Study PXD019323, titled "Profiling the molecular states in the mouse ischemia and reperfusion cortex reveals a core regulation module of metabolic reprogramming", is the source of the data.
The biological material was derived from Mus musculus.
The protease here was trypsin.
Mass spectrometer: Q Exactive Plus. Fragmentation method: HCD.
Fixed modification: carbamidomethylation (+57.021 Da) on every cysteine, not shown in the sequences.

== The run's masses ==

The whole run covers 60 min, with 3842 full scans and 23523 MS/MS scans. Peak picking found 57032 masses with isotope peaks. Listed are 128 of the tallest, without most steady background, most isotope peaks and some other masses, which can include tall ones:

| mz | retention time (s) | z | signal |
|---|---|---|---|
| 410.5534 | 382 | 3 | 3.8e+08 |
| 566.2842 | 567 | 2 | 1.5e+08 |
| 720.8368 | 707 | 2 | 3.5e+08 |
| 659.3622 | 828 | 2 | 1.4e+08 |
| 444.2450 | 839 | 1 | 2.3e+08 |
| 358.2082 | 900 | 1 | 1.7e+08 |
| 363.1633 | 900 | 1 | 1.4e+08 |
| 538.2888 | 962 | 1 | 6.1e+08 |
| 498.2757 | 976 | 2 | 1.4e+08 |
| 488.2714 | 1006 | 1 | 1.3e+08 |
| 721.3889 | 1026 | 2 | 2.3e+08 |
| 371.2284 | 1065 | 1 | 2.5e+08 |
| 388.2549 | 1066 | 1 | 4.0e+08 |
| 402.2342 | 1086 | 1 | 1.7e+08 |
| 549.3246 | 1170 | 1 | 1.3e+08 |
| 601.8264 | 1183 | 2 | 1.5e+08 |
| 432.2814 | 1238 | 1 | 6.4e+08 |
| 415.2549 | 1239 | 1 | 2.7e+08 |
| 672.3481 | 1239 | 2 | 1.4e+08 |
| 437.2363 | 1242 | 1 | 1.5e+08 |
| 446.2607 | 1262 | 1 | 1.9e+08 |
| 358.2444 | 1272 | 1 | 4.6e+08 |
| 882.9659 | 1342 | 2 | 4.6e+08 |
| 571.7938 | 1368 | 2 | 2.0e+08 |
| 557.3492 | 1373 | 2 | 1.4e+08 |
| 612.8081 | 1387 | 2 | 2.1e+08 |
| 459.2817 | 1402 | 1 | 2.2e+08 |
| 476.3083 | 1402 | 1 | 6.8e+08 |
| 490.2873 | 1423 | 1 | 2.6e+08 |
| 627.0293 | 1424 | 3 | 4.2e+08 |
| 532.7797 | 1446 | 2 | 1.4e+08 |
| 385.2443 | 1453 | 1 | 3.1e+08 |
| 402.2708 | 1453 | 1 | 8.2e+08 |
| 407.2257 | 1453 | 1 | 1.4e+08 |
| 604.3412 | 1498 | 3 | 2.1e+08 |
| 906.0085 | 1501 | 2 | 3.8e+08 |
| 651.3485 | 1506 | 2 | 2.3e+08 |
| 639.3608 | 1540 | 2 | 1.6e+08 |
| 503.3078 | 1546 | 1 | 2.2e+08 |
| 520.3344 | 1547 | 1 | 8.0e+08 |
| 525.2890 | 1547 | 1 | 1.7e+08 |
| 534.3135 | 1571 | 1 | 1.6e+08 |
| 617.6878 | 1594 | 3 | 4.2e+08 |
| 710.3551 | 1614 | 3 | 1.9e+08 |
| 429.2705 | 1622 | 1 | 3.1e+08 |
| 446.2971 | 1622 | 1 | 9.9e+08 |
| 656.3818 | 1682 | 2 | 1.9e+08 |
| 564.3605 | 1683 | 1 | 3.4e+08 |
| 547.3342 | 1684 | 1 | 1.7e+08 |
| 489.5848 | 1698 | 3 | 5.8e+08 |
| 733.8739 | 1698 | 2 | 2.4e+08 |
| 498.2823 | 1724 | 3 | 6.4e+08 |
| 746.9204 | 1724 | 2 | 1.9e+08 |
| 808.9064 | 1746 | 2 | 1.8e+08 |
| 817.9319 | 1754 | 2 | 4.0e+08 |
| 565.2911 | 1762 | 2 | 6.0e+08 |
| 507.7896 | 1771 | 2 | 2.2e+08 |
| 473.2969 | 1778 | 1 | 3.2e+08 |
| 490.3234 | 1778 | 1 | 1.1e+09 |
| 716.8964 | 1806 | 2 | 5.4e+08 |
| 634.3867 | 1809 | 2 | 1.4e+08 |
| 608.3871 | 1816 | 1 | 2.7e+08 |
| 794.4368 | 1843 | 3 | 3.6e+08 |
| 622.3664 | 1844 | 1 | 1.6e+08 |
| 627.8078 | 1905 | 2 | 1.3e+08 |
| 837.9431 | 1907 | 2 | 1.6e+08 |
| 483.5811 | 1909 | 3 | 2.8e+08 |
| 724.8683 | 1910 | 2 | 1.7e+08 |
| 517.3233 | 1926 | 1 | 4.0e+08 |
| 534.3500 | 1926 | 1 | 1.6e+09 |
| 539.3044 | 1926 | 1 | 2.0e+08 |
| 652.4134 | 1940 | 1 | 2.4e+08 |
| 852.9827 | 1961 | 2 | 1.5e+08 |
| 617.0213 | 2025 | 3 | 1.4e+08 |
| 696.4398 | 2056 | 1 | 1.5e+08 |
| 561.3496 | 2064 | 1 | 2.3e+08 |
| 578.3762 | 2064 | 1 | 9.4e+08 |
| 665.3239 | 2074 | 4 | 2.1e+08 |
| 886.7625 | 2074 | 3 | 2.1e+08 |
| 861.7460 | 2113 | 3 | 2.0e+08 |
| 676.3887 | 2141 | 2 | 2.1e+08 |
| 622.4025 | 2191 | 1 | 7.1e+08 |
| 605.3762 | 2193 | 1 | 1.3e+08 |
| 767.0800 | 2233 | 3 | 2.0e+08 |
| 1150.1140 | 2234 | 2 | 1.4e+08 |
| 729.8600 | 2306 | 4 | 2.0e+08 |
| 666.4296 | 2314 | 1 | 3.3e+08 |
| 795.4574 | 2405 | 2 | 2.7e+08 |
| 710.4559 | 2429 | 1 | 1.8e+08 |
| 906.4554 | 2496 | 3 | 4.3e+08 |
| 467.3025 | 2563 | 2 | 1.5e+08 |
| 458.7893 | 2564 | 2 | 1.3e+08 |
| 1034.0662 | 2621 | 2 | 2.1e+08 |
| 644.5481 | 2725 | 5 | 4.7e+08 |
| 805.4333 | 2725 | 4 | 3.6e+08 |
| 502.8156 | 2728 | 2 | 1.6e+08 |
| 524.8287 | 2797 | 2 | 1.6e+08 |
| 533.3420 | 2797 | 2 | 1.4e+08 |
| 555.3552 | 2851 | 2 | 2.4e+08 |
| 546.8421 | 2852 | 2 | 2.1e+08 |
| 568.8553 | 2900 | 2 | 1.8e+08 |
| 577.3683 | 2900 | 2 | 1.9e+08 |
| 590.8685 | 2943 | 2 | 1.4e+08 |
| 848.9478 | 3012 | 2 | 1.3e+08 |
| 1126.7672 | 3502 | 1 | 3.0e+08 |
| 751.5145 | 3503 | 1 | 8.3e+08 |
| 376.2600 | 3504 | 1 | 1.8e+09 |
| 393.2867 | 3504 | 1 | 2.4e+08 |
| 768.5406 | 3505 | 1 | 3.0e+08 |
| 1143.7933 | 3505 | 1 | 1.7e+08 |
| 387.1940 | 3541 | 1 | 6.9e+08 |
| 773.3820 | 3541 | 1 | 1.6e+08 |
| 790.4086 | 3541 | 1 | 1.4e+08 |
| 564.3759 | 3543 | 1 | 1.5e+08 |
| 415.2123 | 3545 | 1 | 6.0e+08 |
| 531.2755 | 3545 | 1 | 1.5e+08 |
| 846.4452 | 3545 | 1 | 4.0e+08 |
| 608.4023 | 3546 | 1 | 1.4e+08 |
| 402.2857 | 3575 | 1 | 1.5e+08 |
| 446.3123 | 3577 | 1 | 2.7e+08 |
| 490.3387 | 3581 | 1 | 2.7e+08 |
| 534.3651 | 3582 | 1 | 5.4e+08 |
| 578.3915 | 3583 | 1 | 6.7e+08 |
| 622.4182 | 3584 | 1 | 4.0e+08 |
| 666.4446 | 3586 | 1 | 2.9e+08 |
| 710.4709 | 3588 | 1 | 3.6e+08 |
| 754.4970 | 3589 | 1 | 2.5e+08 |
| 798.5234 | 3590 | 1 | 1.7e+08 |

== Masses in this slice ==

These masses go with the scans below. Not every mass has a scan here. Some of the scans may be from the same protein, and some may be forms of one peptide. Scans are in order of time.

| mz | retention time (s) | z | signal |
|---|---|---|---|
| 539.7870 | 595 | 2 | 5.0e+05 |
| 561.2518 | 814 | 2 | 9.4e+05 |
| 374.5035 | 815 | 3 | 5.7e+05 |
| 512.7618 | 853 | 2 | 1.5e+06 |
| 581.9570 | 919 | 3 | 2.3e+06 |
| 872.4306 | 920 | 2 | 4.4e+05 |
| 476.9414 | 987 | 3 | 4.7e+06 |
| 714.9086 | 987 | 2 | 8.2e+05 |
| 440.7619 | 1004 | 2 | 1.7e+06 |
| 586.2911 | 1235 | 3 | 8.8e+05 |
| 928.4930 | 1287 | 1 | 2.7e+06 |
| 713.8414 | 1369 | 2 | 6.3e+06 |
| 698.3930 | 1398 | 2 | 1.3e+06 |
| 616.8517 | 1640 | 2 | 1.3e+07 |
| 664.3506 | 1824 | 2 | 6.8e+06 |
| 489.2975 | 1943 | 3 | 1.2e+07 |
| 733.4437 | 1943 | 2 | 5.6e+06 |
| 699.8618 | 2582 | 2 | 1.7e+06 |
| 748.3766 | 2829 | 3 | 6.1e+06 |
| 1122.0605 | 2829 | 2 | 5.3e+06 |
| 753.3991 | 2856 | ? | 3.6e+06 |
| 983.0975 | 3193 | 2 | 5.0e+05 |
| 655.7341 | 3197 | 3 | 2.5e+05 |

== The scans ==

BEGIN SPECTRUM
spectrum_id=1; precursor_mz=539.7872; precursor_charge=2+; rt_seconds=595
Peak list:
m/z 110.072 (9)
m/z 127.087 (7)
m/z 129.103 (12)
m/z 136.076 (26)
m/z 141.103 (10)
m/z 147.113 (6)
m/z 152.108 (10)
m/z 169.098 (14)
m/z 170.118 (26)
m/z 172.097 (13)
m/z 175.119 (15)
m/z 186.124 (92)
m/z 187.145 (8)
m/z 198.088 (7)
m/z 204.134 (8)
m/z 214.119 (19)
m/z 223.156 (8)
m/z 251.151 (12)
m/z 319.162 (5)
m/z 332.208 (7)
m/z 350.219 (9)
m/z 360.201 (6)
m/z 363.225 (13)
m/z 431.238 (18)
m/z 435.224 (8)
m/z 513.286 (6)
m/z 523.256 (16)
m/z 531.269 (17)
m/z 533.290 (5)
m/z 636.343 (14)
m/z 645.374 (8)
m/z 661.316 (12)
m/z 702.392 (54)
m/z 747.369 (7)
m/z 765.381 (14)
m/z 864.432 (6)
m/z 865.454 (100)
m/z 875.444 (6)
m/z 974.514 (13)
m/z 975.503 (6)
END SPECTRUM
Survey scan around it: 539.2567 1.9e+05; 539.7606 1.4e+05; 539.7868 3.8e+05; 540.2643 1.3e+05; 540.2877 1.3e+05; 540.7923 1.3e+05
Peptide candidates:
  NVYGK[hydroxyisobutyryl]AANR | high, 90%
Source protein: Coronin-2B (Coro2b, Q8BH44)
Explained peaks:
y7 865.454
a2 186.124
y6 702.392
Imm-Y 136.076
b2 214.119
y4 431.238
parent-NH3^2+ 531.269
y1 175.119
y5 645.374
int YGK[hydroxyisobutyryl] 435.224
y3 360.201

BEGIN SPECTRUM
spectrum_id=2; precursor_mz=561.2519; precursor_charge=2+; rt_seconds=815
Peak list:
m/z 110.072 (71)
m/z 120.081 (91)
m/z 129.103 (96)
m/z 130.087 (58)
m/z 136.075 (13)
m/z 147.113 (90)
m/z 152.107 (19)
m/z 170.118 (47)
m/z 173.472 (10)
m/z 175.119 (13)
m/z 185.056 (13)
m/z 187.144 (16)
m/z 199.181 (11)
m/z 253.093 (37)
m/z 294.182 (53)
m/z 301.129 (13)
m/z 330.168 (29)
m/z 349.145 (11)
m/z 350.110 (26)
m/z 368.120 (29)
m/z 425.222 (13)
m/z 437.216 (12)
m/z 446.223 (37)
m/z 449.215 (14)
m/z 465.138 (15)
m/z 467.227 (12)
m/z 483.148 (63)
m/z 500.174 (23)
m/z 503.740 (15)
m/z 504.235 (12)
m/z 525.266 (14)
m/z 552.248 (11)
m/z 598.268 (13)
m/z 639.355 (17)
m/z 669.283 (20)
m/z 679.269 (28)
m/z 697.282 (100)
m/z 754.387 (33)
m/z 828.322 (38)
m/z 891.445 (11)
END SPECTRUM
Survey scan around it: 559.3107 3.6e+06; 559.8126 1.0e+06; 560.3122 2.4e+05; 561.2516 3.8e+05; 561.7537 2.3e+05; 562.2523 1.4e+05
Peptide candidates:
  DDHDK[hydroxyisobutyryl]MFK | high, 90%
Source protein: Proteasome subunit beta type-2 (Psmb2, Q9R1P3)
Explained peaks:
b5 697.282
y1-H2O 129.103
Imm-F 120.081
y1 147.113
Imm-H 110.072
b4 483.148
y1-NH3 130.087
y2 294.182
b6 828.322
int DH 253.093
y6^2+ 446.223
y5 754.387
int DK[hydroxyisobutyryl] 330.168
b3 368.120
b5-H2O 679.269
b3-H2O 350.110
a5 669.283
y4 639.355
y7^2+ 503.740
b4-H2O 465.138
int HDK[hydroxyisobutyryl]M 598.268
y3 425.222
y6-H2O^2+ 437.216
int HDK[hydroxyisobutyryl] 467.227
parent-H2O^2+ 552.248
y6 891.445
b5^2+ 349.145

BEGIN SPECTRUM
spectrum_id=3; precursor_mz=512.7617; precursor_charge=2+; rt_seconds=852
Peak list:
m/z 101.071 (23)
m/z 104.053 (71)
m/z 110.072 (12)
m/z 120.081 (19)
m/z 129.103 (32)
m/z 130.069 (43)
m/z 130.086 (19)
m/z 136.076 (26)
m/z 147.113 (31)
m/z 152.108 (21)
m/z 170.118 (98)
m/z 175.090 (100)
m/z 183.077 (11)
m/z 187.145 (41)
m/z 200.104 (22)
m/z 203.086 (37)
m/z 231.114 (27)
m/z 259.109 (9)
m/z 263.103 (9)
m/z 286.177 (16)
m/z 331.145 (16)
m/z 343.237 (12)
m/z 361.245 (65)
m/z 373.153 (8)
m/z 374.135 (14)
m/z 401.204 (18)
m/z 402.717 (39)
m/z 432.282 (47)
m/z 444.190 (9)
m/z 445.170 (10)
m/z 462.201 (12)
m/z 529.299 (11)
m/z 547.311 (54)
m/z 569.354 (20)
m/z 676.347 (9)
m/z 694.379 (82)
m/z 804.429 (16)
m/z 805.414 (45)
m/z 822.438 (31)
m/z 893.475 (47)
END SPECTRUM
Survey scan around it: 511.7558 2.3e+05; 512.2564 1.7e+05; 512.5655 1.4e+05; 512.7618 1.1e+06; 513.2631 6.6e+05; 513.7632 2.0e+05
Peptide candidates:
  MAQFDAK[hydroxyisobutyryl]K | high, 90%
Source protein: Elongation factor 1-gamma (Eef1g, Q9D8N0)
Explained peaks:
a2 175.090
y5 694.379
Imm-M 104.053
y2 361.245
y4 547.311
y3 432.282
y7 893.475
y6-NH3 805.414
y6-H2O^2+ 402.717
b2 203.086
y1-H2O 129.103
y1 147.113
y6 822.438
Imm-Q 101.071
int AQ 200.104
Imm-F 120.081
y1-NH3 130.086
int DAK[hydroxyisobutyryl] 401.204
y6-H2O 804.429
b3 331.145
int AK[hydroxyisobutyryl] 286.177
y2-H2O 343.237
int AQFD 462.201
y4-H2O 529.299
int FD 263.103

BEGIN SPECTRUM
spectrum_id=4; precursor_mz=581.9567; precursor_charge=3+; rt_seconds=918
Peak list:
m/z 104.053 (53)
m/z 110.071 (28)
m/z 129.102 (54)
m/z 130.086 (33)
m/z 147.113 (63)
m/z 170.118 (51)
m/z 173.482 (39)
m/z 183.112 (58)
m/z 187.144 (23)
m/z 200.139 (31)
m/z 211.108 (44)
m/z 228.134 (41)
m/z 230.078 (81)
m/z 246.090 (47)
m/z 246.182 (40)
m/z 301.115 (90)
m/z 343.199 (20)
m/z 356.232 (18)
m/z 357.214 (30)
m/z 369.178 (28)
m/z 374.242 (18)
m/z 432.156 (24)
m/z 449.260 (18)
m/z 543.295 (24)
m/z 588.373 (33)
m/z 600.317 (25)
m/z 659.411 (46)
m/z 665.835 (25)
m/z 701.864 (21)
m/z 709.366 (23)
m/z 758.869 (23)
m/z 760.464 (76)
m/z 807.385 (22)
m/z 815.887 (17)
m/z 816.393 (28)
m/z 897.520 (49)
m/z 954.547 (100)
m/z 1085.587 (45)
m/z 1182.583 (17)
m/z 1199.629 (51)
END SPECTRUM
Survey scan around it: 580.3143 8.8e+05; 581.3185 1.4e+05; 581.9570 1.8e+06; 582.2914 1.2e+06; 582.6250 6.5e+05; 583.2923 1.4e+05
Peptide candidates:
  INDAMNMGHTAK[hydroxyisobutyryl]QVK | high, 90%
Source protein: Ubiquinone biosynthesis protein COQ9, mitochondrial (Coq9, Q8K1Z0)
Explained peaks:
y8 954.547
int NDA 301.115
int ND 230.078
y6 760.464
y1 147.113
y1-H2O 129.102
Imm-M 104.053
y10 1199.629
y7 897.520
int MN 246.090
y5 659.411
y9 1085.587
b2-NH3 211.108
b2 228.134
y2 246.182
y1-NH3 130.086
y4 588.373
a2 200.139
y3-NH3 357.214
Imm-H 110.071
y14^2+ M+1 816.393
y10^2+ 600.317
y11^2+ 665.835
y9^2+ 543.295
int NDAM 432.156
y13^2+ 758.869
y14-NH3^2+ 807.385
int K[hydroxyisobutyryl]Q 343.199
y3 374.242
y7^2+ 449.260
y3-H2O 356.232
y14^2+ 815.887
y10-NH3 1182.583

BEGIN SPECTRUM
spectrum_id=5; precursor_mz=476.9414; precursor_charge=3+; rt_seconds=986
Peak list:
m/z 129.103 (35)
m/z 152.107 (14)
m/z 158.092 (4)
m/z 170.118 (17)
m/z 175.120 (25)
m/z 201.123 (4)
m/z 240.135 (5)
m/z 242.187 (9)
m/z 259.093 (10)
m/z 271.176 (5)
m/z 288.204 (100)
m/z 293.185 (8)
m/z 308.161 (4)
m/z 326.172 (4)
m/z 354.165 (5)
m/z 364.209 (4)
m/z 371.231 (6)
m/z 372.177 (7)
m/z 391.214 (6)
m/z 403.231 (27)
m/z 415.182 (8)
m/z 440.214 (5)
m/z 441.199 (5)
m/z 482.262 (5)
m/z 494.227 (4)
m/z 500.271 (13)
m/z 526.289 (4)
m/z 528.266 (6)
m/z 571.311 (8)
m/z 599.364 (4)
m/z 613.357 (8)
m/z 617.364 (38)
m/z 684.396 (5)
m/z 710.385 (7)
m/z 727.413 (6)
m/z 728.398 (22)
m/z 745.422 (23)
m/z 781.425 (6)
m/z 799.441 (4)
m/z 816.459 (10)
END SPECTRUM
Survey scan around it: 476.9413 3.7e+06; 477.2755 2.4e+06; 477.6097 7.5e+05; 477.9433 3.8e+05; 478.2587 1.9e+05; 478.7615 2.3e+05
Peptide candidates:
  LKEELAQK[hydroxyisobutyryl]DIR | high, 90%
Source protein: Coronin-2B (Coro2b, Q8BH44)
Explained peaks:
y2 288.204
y4 617.364
y3 403.231
y1 175.120
y5 745.422
y5-NH3 728.398
b4 500.271
y6 816.459
int EE 259.093
b2 242.187
b5 613.357
b9^2+ 571.311
int EEL 372.177
y5-H2O 727.413
b3 371.231
y2-NH3 271.176
int EEL-H2O 354.165
b4-H2O 482.262
b6 684.396
y5-H2O^2+ 364.209
y6-NH3 799.441
y1-NH3 158.092

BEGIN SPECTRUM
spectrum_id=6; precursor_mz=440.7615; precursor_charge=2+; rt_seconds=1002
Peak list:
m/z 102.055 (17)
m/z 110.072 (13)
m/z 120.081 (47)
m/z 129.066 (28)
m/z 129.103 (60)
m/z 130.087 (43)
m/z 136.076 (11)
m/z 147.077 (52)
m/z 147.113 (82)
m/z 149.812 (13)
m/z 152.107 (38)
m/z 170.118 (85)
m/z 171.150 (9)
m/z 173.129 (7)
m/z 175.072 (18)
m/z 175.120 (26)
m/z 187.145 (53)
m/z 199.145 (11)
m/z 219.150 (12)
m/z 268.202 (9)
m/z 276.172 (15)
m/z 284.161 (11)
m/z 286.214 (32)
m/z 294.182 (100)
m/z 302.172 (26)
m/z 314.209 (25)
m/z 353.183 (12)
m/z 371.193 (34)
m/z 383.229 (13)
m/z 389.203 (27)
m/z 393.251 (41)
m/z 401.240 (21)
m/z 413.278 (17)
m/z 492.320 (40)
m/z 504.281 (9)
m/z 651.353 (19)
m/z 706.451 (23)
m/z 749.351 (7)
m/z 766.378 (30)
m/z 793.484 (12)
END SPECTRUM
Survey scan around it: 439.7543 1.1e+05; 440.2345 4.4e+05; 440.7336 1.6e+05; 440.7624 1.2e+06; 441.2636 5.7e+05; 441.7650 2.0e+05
Peptide candidates:
  SSK[hydroxyisobutyryl]VVFK | high, 90%
Source protein: Coronin-2B (Coro2b, Q8BH44)
Explained peaks:
y2 294.182
y1 147.113
y1-H2O 129.103
a2 147.077
Imm-F 120.081
y1-NH3 130.087
y3 393.251
y4 492.320
b3-H2O 371.193
int K[hydroxyisobutyryl]V-CO 286.214
b3 389.203
int SK[hydroxyisobutyryl] 302.172
int K[hydroxyisobutyryl]V 314.209
y5 706.451
int SK[hydroxyisobutyryl]V 401.240
b2 175.072
int K[hydroxyisobutyryl]VV 413.278
y2-H2O 276.172
int SK[hydroxyisobutyryl]V-H2O 383.229
y6 793.484
int VV 199.145
int SK[hydroxyisobutyryl]-H2O 284.161
int VV-CO 171.150

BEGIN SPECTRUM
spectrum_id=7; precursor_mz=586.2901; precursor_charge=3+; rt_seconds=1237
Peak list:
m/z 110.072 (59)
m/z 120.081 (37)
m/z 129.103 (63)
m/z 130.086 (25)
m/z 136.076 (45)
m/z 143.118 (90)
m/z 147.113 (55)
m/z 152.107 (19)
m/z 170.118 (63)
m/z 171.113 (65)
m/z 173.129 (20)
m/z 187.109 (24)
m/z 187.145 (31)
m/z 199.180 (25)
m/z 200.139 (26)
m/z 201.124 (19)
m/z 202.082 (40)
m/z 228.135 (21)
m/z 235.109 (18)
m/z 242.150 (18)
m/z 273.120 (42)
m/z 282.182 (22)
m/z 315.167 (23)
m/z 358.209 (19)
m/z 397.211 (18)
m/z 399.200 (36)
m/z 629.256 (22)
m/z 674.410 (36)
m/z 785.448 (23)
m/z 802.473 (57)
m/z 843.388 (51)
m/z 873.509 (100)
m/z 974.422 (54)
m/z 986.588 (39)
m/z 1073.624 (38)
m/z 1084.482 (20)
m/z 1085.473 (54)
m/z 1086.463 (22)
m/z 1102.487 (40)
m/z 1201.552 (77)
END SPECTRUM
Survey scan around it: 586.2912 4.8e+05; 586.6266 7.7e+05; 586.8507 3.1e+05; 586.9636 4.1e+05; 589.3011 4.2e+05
Peptide candidates:
  VAASNIVQMK[hydroxyisobutyryl]DDHDK | high, 90%
Source protein: Proteasome subunit beta type-2 (Psmb2, Q9R1P3)
Explained peaks:
a2 143.118
y9 1201.552
b2 171.113
y1-H2O 129.103
Imm-H 110.072
y1 147.113
y7 974.422
y6 843.388
int ASN 273.120
y8 1102.487
int SN 202.082
y3 399.200
int NI-CO 200.139
y1-NH3 130.086
int SNI 315.167
y5 629.256
int NI 228.135
y8-H2O 1084.482
b3 242.150

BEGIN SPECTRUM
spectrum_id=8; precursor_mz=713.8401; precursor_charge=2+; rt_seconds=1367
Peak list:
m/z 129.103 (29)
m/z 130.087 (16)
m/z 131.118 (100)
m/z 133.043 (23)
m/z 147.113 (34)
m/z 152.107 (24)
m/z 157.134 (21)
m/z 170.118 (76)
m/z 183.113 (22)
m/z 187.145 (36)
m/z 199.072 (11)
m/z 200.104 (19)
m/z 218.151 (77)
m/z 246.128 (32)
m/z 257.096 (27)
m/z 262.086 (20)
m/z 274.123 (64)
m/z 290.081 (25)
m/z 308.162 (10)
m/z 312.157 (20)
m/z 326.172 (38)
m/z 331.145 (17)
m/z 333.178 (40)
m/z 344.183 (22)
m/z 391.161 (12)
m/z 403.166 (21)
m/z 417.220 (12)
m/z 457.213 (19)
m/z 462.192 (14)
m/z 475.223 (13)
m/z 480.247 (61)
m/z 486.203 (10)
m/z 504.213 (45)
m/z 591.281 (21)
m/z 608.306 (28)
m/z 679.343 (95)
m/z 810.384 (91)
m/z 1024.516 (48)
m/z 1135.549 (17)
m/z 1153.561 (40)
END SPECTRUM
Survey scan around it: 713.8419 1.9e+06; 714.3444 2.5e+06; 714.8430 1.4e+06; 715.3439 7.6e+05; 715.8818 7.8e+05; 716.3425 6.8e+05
Peptide candidates:
  LCEK[hydroxyisobutyryl]MAQFDAK | high, 90%
Source protein: Elongation factor 1-gamma (Eef1g, Q9D8N0)
Explained peaks:
y6 679.343
y7 810.384
y2 218.151
b2 274.123
y4 480.247
y8 1024.516
int CEK[hydroxyisobutyryl] 504.213
y9 1153.561
y3 333.178
int EK[hydroxyisobutyryl]-H2O 326.172
y1 147.113
a2 246.128
y1-H2O 129.103
y5 608.306
int CE 290.081
Imm-C(cam) 133.043
int EK[hydroxyisobutyryl] 344.183
y5-NH3 591.281
b3 403.166
int CE-CO 262.086
int EK[hydroxyisobutyryl]M-H2O 457.213
int AQ 200.104
y9-H2O 1135.549
int MAQ 331.145
y1-NH3 130.087
int EK[hydroxyisobutyryl]M 475.223
int QFD 391.161
int K[hydroxyisobutyryl]MA 417.220
int CEK[hydroxyisobutyryl]-H2O 486.203

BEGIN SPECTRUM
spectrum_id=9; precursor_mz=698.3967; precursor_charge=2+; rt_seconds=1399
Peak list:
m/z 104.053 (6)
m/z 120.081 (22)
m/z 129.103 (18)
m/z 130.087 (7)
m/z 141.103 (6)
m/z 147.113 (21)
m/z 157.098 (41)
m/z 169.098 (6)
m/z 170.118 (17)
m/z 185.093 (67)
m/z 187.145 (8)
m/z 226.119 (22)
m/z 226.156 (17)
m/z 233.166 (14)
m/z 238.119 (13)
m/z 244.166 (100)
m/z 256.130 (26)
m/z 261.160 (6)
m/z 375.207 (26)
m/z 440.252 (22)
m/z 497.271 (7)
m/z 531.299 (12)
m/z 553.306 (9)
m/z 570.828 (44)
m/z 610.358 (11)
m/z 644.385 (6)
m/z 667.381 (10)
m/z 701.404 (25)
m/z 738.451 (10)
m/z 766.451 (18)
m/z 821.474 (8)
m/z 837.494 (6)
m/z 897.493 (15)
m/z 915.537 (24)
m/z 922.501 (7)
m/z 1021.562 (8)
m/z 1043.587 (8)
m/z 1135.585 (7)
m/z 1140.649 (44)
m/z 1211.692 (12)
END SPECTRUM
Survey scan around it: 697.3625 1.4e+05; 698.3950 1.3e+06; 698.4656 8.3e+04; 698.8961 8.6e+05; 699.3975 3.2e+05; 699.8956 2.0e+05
Peptide candidates:
  SPAPQK[hydroxyisobutyryl]GLGVMPK | high, 90%
Source protein: Coronin-2B (Coro2b, Q8BH44)
Explained peaks:
y2 244.166
b2 185.093
y10^2+ 570.828
y10 1140.649
a2 157.098
b3 256.130
y3 375.207
y7 701.404
y8 915.537
int PQK[hydroxyisobutyryl] 440.252
int PQ 226.119
y1 147.113
y1-H2O 129.103
y2-H2O 226.156
b3-H2O 238.119
y5 531.299
y11 1211.692
int PQK[hydroxyisobutyryl]GL 610.358
int PQK[hydroxyisobutyryl]GLG 667.381
b10 1021.562
y9 1043.587
b11-NH3 1135.585
int PQK[hydroxyisobutyryl]G 497.271
y1-NH3 130.087
b9 922.501
int PA-CO 141.103
int PA 169.098
Imm-M 104.053
y6 644.385

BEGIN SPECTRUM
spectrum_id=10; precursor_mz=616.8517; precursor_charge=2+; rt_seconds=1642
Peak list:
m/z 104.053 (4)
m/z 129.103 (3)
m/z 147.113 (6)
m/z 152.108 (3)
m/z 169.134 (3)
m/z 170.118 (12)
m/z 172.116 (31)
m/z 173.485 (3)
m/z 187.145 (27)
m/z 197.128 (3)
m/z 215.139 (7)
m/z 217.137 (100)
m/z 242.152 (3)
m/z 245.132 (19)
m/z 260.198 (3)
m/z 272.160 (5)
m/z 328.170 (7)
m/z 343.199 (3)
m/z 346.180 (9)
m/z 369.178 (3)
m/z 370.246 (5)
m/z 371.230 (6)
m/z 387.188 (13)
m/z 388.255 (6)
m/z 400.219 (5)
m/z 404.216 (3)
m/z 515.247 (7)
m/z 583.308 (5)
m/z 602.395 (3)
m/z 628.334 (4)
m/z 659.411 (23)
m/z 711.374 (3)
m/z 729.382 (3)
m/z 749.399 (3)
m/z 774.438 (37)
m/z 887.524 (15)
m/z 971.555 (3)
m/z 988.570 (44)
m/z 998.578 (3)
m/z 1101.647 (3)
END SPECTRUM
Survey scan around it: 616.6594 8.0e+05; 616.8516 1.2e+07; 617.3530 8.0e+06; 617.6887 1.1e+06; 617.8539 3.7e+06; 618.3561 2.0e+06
Peptide candidates:
  MITIDGK[hydroxyisobutyryl]QIK | high, 90%
Source protein: Ras-related protein Rab-2A (Rab2a, P53994)
Explained peaks:
a2 217.137
y8 988.570
y6 774.438
int IT-CO 187.145
y5 659.411
b2 245.132
y7 887.524
int DGK[hydroxyisobutyryl] 387.188
b3 346.180
b3-H2O 328.170
int IT 215.139
int DGK[hydroxyisobutyryl]Q 515.247
y3 388.255
y1 147.113
y3-NH3 371.230
int GK[hydroxyisobutyryl] 272.160
y3-H2O 370.246
int GK[hydroxyisobutyryl]Q 400.219
Imm-M 104.053
y9 1101.647
int IT-H2O 197.128
y1-H2O 129.103
y2 260.198
y4 602.395
int QI 242.152
int K[hydroxyisobutyryl]Q 343.199

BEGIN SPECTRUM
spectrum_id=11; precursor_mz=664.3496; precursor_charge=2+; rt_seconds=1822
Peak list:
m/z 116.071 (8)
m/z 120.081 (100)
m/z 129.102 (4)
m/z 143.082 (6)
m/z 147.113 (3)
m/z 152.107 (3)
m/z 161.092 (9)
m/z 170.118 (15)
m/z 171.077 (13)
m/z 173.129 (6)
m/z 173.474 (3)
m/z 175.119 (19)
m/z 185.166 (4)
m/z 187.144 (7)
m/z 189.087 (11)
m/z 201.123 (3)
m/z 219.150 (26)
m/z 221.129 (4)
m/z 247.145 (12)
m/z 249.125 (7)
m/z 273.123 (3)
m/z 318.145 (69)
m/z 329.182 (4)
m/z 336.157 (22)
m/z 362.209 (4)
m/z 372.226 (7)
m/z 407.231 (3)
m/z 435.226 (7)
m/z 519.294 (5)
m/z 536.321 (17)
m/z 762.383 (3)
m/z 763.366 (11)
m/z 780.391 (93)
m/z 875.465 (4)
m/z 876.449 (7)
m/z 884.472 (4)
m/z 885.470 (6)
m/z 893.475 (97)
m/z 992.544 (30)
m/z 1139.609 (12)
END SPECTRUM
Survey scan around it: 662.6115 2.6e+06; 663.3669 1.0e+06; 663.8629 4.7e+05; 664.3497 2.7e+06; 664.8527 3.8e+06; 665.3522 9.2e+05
Peptide candidates:
  STFVLDEFK[hydroxyisobutyryl]R | high, 90%
Source protein: Elongation factor 1-gamma (Eef1g, Q9D8N0)
Explained peaks:
Imm-F 120.081
y6 893.475
y5 780.391
b3-H2O 318.145
y7 992.544
int FV-CO 219.150
b3 336.157
y1 175.119
y3 536.321
b2-H2O 171.077
y8 1139.609
int FV 247.145
b2 189.087
y5-NH3 763.366
a2 161.092
int TF 249.125
y2-NH3 372.226
b4 435.226
y6-NH3 876.449
y3-NH3 519.294
int TF-CO 221.129
int FK[hydroxyisobutyryl] 362.209
y6-H2O 875.465
y5-H2O 762.383
a4 407.231

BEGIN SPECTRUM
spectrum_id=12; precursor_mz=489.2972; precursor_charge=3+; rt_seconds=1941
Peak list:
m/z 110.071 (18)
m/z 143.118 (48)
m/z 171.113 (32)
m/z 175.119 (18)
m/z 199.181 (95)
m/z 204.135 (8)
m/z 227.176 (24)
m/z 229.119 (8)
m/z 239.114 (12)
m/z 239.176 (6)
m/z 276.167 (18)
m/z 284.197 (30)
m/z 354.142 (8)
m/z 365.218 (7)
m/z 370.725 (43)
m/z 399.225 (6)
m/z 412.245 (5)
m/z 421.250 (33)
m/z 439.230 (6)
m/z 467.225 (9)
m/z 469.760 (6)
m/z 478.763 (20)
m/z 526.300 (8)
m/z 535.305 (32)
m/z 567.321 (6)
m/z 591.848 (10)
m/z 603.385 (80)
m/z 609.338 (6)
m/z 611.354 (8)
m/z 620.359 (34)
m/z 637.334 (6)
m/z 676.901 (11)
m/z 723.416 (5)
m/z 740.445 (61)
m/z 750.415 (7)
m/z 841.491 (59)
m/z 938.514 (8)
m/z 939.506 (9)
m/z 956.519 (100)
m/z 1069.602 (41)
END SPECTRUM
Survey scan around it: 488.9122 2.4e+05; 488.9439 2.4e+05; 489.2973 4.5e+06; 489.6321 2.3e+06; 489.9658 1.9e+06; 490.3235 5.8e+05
Peptide candidates:
  ILGLLDTHLK[hydroxyisobutyryl]TR | high, 85%
Source protein: Elongation factor 1-gamma (Eef1g, Q9D8N0)
Explained peaks:
y7 956.519
a2 199.181
y4 603.385
y5 740.445
y6 841.491
int LG-CO 143.118
y5^2+ 370.725
y8 1069.602
y10^2+ 620.359
y6^2+ 421.250
y8^2+ 535.305
int LG 171.113
b3 284.197
b2 227.176
y7^2+ 478.763
Imm-H 110.071
y1 175.119
y2 276.167
int TH 239.114
y11^2+ 676.901
y9^2+ 591.848
int LDTH 467.225
int LD 229.119
int DTH 354.142
y8-H2O^2+ 526.300
y7-H2O 938.514
y10-H2O^2+ 611.354
int GLLD 399.225
y7-H2O^2+ 469.760
y5-NH3 723.416
y6-H2O^2+ 412.245

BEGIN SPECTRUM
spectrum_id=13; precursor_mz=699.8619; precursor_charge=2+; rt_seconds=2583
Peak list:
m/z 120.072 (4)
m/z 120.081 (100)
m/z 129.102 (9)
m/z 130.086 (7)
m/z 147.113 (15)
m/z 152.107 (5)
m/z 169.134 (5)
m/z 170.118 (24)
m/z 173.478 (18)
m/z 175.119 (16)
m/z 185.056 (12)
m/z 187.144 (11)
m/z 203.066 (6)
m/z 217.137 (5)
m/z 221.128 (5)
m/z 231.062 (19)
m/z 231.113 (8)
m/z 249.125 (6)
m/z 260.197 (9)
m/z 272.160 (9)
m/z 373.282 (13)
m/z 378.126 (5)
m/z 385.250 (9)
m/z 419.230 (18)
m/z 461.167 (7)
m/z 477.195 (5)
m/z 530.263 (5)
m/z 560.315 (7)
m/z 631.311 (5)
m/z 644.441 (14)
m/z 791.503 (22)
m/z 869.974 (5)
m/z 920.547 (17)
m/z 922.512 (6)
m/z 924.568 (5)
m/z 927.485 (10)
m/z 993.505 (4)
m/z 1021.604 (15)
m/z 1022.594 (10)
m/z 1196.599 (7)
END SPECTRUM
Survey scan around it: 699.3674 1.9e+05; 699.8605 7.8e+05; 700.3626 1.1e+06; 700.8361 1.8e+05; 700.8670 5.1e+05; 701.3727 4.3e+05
Peptide candidates:
  DDFTEFGK[hydroxyisobutyryl]LLK | high, 90%
Source protein: Eukaryotic translation initiation factor 3 subunit J-A (Eif3j1, Q3UGC7) (or a close relative)
Explained peaks:
Imm-F 120.081
y6 791.503
b2 231.062
int FGK[hydroxyisobutyryl] 419.230
y7 920.547
y8 1021.604
y1 147.113
y5 644.441
y3 373.282
y1-H2O 129.102
y2 260.197
int GK[hydroxyisobutyryl] 272.160
int FT-H2O 231.113
b4-H2O 461.167
y1-NH3 130.086
int FT 249.125
a2 203.066
int FT-CO 221.128
b3 378.126

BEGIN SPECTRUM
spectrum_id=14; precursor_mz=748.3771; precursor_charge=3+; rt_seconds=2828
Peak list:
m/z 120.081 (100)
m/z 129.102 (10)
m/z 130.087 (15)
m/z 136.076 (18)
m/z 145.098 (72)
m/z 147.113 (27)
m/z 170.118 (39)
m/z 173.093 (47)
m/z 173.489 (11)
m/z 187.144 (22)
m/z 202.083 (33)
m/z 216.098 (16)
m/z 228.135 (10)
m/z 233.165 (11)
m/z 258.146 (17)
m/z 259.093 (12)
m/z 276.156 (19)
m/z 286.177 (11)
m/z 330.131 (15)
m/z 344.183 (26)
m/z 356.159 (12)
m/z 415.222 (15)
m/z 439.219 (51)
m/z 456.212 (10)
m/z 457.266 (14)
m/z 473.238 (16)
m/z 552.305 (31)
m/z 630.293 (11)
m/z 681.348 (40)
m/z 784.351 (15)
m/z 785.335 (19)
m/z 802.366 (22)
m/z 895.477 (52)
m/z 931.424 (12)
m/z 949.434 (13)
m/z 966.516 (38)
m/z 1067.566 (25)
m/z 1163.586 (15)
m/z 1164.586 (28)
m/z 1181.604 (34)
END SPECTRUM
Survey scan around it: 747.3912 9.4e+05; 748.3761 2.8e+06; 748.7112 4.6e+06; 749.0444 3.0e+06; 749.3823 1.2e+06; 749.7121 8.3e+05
Peptide candidates:
  TASNVEEAFINTAK[hydroxyisobutyryl]EIYEK | high, 90%
Source protein: Ras-related protein Rab-2A (Rab2a, P53994)
Explained peaks:
Imm-F 120.081
a2 145.098
y6 895.477
y3 439.219
b2 173.093
y5 681.348
y7 966.516
y9 1181.604
int SN 202.083
y4 552.305
y9-NH3 1164.586
y1 147.113
int K[hydroxyisobutyryl]E 344.183
y8 1067.566
b8 802.366
y2 276.156
b8-NH3 785.335
Imm-Y 136.076
y2-H2O 258.146
b5 473.238
int NT 216.098
b8-H2O 784.351
y9-H2O 1163.586
y1-NH3 130.087
int EEA 330.131
int AK[hydroxyisobutyryl]E 415.222
int K[hydroxyisobutyryl]EI 457.266
b9 949.434
b9-H2O 931.424
b4-H2O 356.159
int EE 259.093
int AK[hydroxyisobutyryl] 286.177
int IN 228.135
b5-NH3 456.212
y1-H2O 129.102

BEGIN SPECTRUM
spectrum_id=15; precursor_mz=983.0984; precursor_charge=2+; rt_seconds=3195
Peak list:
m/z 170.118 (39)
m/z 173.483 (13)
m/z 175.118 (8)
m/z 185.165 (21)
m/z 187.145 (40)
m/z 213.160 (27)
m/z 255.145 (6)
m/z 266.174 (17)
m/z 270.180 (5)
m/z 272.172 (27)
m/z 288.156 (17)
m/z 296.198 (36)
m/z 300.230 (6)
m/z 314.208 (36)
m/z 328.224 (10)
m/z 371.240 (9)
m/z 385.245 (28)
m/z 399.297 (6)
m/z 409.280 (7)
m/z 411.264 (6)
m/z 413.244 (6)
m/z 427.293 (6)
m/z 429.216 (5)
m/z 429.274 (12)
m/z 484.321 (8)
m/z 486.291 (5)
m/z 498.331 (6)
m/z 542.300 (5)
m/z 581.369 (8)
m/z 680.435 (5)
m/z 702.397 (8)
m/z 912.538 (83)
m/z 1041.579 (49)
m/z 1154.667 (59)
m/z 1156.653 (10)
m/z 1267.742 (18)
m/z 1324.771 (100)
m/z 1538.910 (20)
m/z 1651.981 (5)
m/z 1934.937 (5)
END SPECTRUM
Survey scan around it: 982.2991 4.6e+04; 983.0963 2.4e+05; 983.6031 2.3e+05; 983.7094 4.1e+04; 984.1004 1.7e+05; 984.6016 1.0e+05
Peptide candidates:
  LVTLK[hydroxyisobutyryl]GLIEPISMIVPR | high, 90%
Source protein: Coronin-2B (Coro2b, Q8BH44)
Explained peaks:
y12 1324.771
y8 912.538
y10 1154.667
y9 1041.579
b3 314.208
b3-H2O 296.198
int LK[hydroxyisobutyryl]G 385.245
b2 213.160
y2 272.172
a2 185.165
y13 1538.910
y11 1267.742
int TLK[hydroxyisobutyryl] 429.274
int LK[hydroxyisobutyryl] 328.224
y3 371.240
y6 702.397
y4 484.321
y1 175.118
b4-H2O 409.280
a4 399.297
b4 427.293
int TLK[hydroxyisobutyryl]-H2O 411.264
y2-NH3 255.145
int LK[hydroxyisobutyryl]GL 498.331
int LK[hydroxyisobutyryl]-CO 300.230
int PISM 429.216
int PISMI 542.300
b6-H2O 680.435
y14 1651.981
int TLK[hydroxyisobutyryl]G 486.291

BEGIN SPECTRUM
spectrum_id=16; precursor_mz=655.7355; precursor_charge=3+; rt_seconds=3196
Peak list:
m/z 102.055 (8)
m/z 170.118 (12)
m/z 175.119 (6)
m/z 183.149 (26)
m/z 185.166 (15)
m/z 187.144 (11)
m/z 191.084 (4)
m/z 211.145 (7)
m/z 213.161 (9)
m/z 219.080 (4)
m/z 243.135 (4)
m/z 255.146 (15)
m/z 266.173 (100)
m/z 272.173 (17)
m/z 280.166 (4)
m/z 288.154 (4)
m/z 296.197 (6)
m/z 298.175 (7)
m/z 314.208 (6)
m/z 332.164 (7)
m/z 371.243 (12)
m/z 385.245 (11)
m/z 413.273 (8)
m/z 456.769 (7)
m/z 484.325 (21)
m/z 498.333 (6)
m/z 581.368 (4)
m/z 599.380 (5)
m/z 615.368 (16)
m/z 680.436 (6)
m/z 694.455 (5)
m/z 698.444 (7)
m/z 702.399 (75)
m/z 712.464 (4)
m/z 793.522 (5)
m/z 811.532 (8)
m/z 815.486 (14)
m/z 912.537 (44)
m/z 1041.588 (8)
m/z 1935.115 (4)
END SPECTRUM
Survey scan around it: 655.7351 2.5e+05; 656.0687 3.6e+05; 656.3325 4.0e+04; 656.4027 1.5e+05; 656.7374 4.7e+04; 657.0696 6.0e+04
The same neutral mass as scan 15, in a different charge state and at about the same time. Recurring here: scan 15's b3, y1, y2, y3, y4, y6, y8 and y9.
Peptide candidates:
  LVTLK[hydroxyisobutyryl]GLIEPISMIVPR | high, 90%
Source protein: Coronin-2B (Coro2b, Q8BH44)
Explained peaks:
y6 702.399
y8 912.537
int PI-CO 183.149
y4 484.325
y2 272.173
y5 615.368
a2 185.166
y2-NH3 255.146
y7 815.486
y3 371.243
int LK[hydroxyisobutyryl]G 385.245
b2 213.161
Imm-E 102.055
b7 811.532
y9 1041.588
int PI 211.145
int PIS 298.175
int ISM 332.164
b6 698.444
y8^2+ 456.769
int LK[hydroxyisobutyryl]GL 498.333
b3-H2O 296.197
b6-H2O 680.436
b3 314.208
y1 175.119
b7-H2O 793.522
int PIS-H2O 280.166
int SM-CO 191.084
int IE 243.135
int SM 219.080

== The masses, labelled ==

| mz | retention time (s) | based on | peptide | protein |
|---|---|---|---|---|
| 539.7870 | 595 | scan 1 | NVYGK[hydroxyisobutyryl]AANR | Coro2b |
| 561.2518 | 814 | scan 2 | DDHDK[hydroxyisobutyryl]MFK | Psmb2 |
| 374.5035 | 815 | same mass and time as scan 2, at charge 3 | DDHDK[hydroxyisobutyryl]MFK | Psmb2 |
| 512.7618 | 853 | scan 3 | MAQFDAK[hydroxyisobutyryl]K | Eef1g |
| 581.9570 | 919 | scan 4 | INDAMNMGHTAK[hydroxyisobutyryl]QVK | Coq9 |
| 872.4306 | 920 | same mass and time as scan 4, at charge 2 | INDAMNMGHTAK[hydroxyisobutyryl]QVK | Coq9 |
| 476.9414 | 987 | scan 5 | LKEELAQK[hydroxyisobutyryl]DIR | Coro2b |
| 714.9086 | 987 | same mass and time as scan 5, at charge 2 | LKEELAQK[hydroxyisobutyryl]DIR | Coro2b |
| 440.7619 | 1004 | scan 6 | SSK[hydroxyisobutyryl]VVFK | Coro2b |
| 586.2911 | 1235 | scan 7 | VAASNIVQMK[hydroxyisobutyryl]DDHDK | Psmb2 |
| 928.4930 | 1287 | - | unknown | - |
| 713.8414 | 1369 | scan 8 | LCEK[hydroxyisobutyryl]MAQFDAK | Eef1g |
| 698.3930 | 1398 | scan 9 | SPAPQK[hydroxyisobutyryl]GLGVMPK | Coro2b |
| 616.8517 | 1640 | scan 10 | MITIDGK[hydroxyisobutyryl]QIK | Rab2a |
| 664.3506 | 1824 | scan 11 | STFVLDEFK[hydroxyisobutyryl]R | Eef1g |
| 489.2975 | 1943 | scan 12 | ILGLLDTHLK[hydroxyisobutyryl]TR | Eef1g |
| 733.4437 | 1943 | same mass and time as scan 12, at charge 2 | ILGLLDTHLK[hydroxyisobutyryl]TR | Eef1g |
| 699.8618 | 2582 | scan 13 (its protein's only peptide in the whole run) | DDFTEFGK[hydroxyisobutyryl]LLK | Eif3j1 (or a close relative) (rests on one peptide) |
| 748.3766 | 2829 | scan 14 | TASNVEEAFINTAK[hydroxyisobutyryl]EIYEK | Rab2a |
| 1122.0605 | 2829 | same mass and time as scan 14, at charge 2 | TASNVEEAFINTAK[hydroxyisobutyryl]EIYEK | Rab2a |
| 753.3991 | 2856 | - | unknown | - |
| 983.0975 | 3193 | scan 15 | LVTLK[hydroxyisobutyryl]GLIEPISMIVPR | Coro2b |
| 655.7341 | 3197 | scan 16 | LVTLK[hydroxyisobutyryl]GLIEPISMIVPR | Coro2b |

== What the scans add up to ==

- Scans 1, 5, 6, 9, 15 and 16: 5 peptides of Coronin-2B (Coro2b, Q8BH44). These scans cover residues 19-27, 315-327, 343-359, 404-410 and 452-462 of its 480 residues.
- Scans 2 and 7: 2 peptides of Proteasome subunit beta type-2 (Psmb2, Q9R1P3). These scans cover residues 20-37 of its 201 residues.
- Scans 3, 8, 11 and 12: 4 peptides of Elongation factor 1-gamma (Eef1g, Q9D8N0). These scans cover residues 138-149, 209-220 and 286-295 of its 437 residues.
- Scans 10 and 14: 2 peptides of Ras-related protein Rab-2A (Rab2a, P53994). These scans cover residues 47-56 and 152-170 of its 212 residues.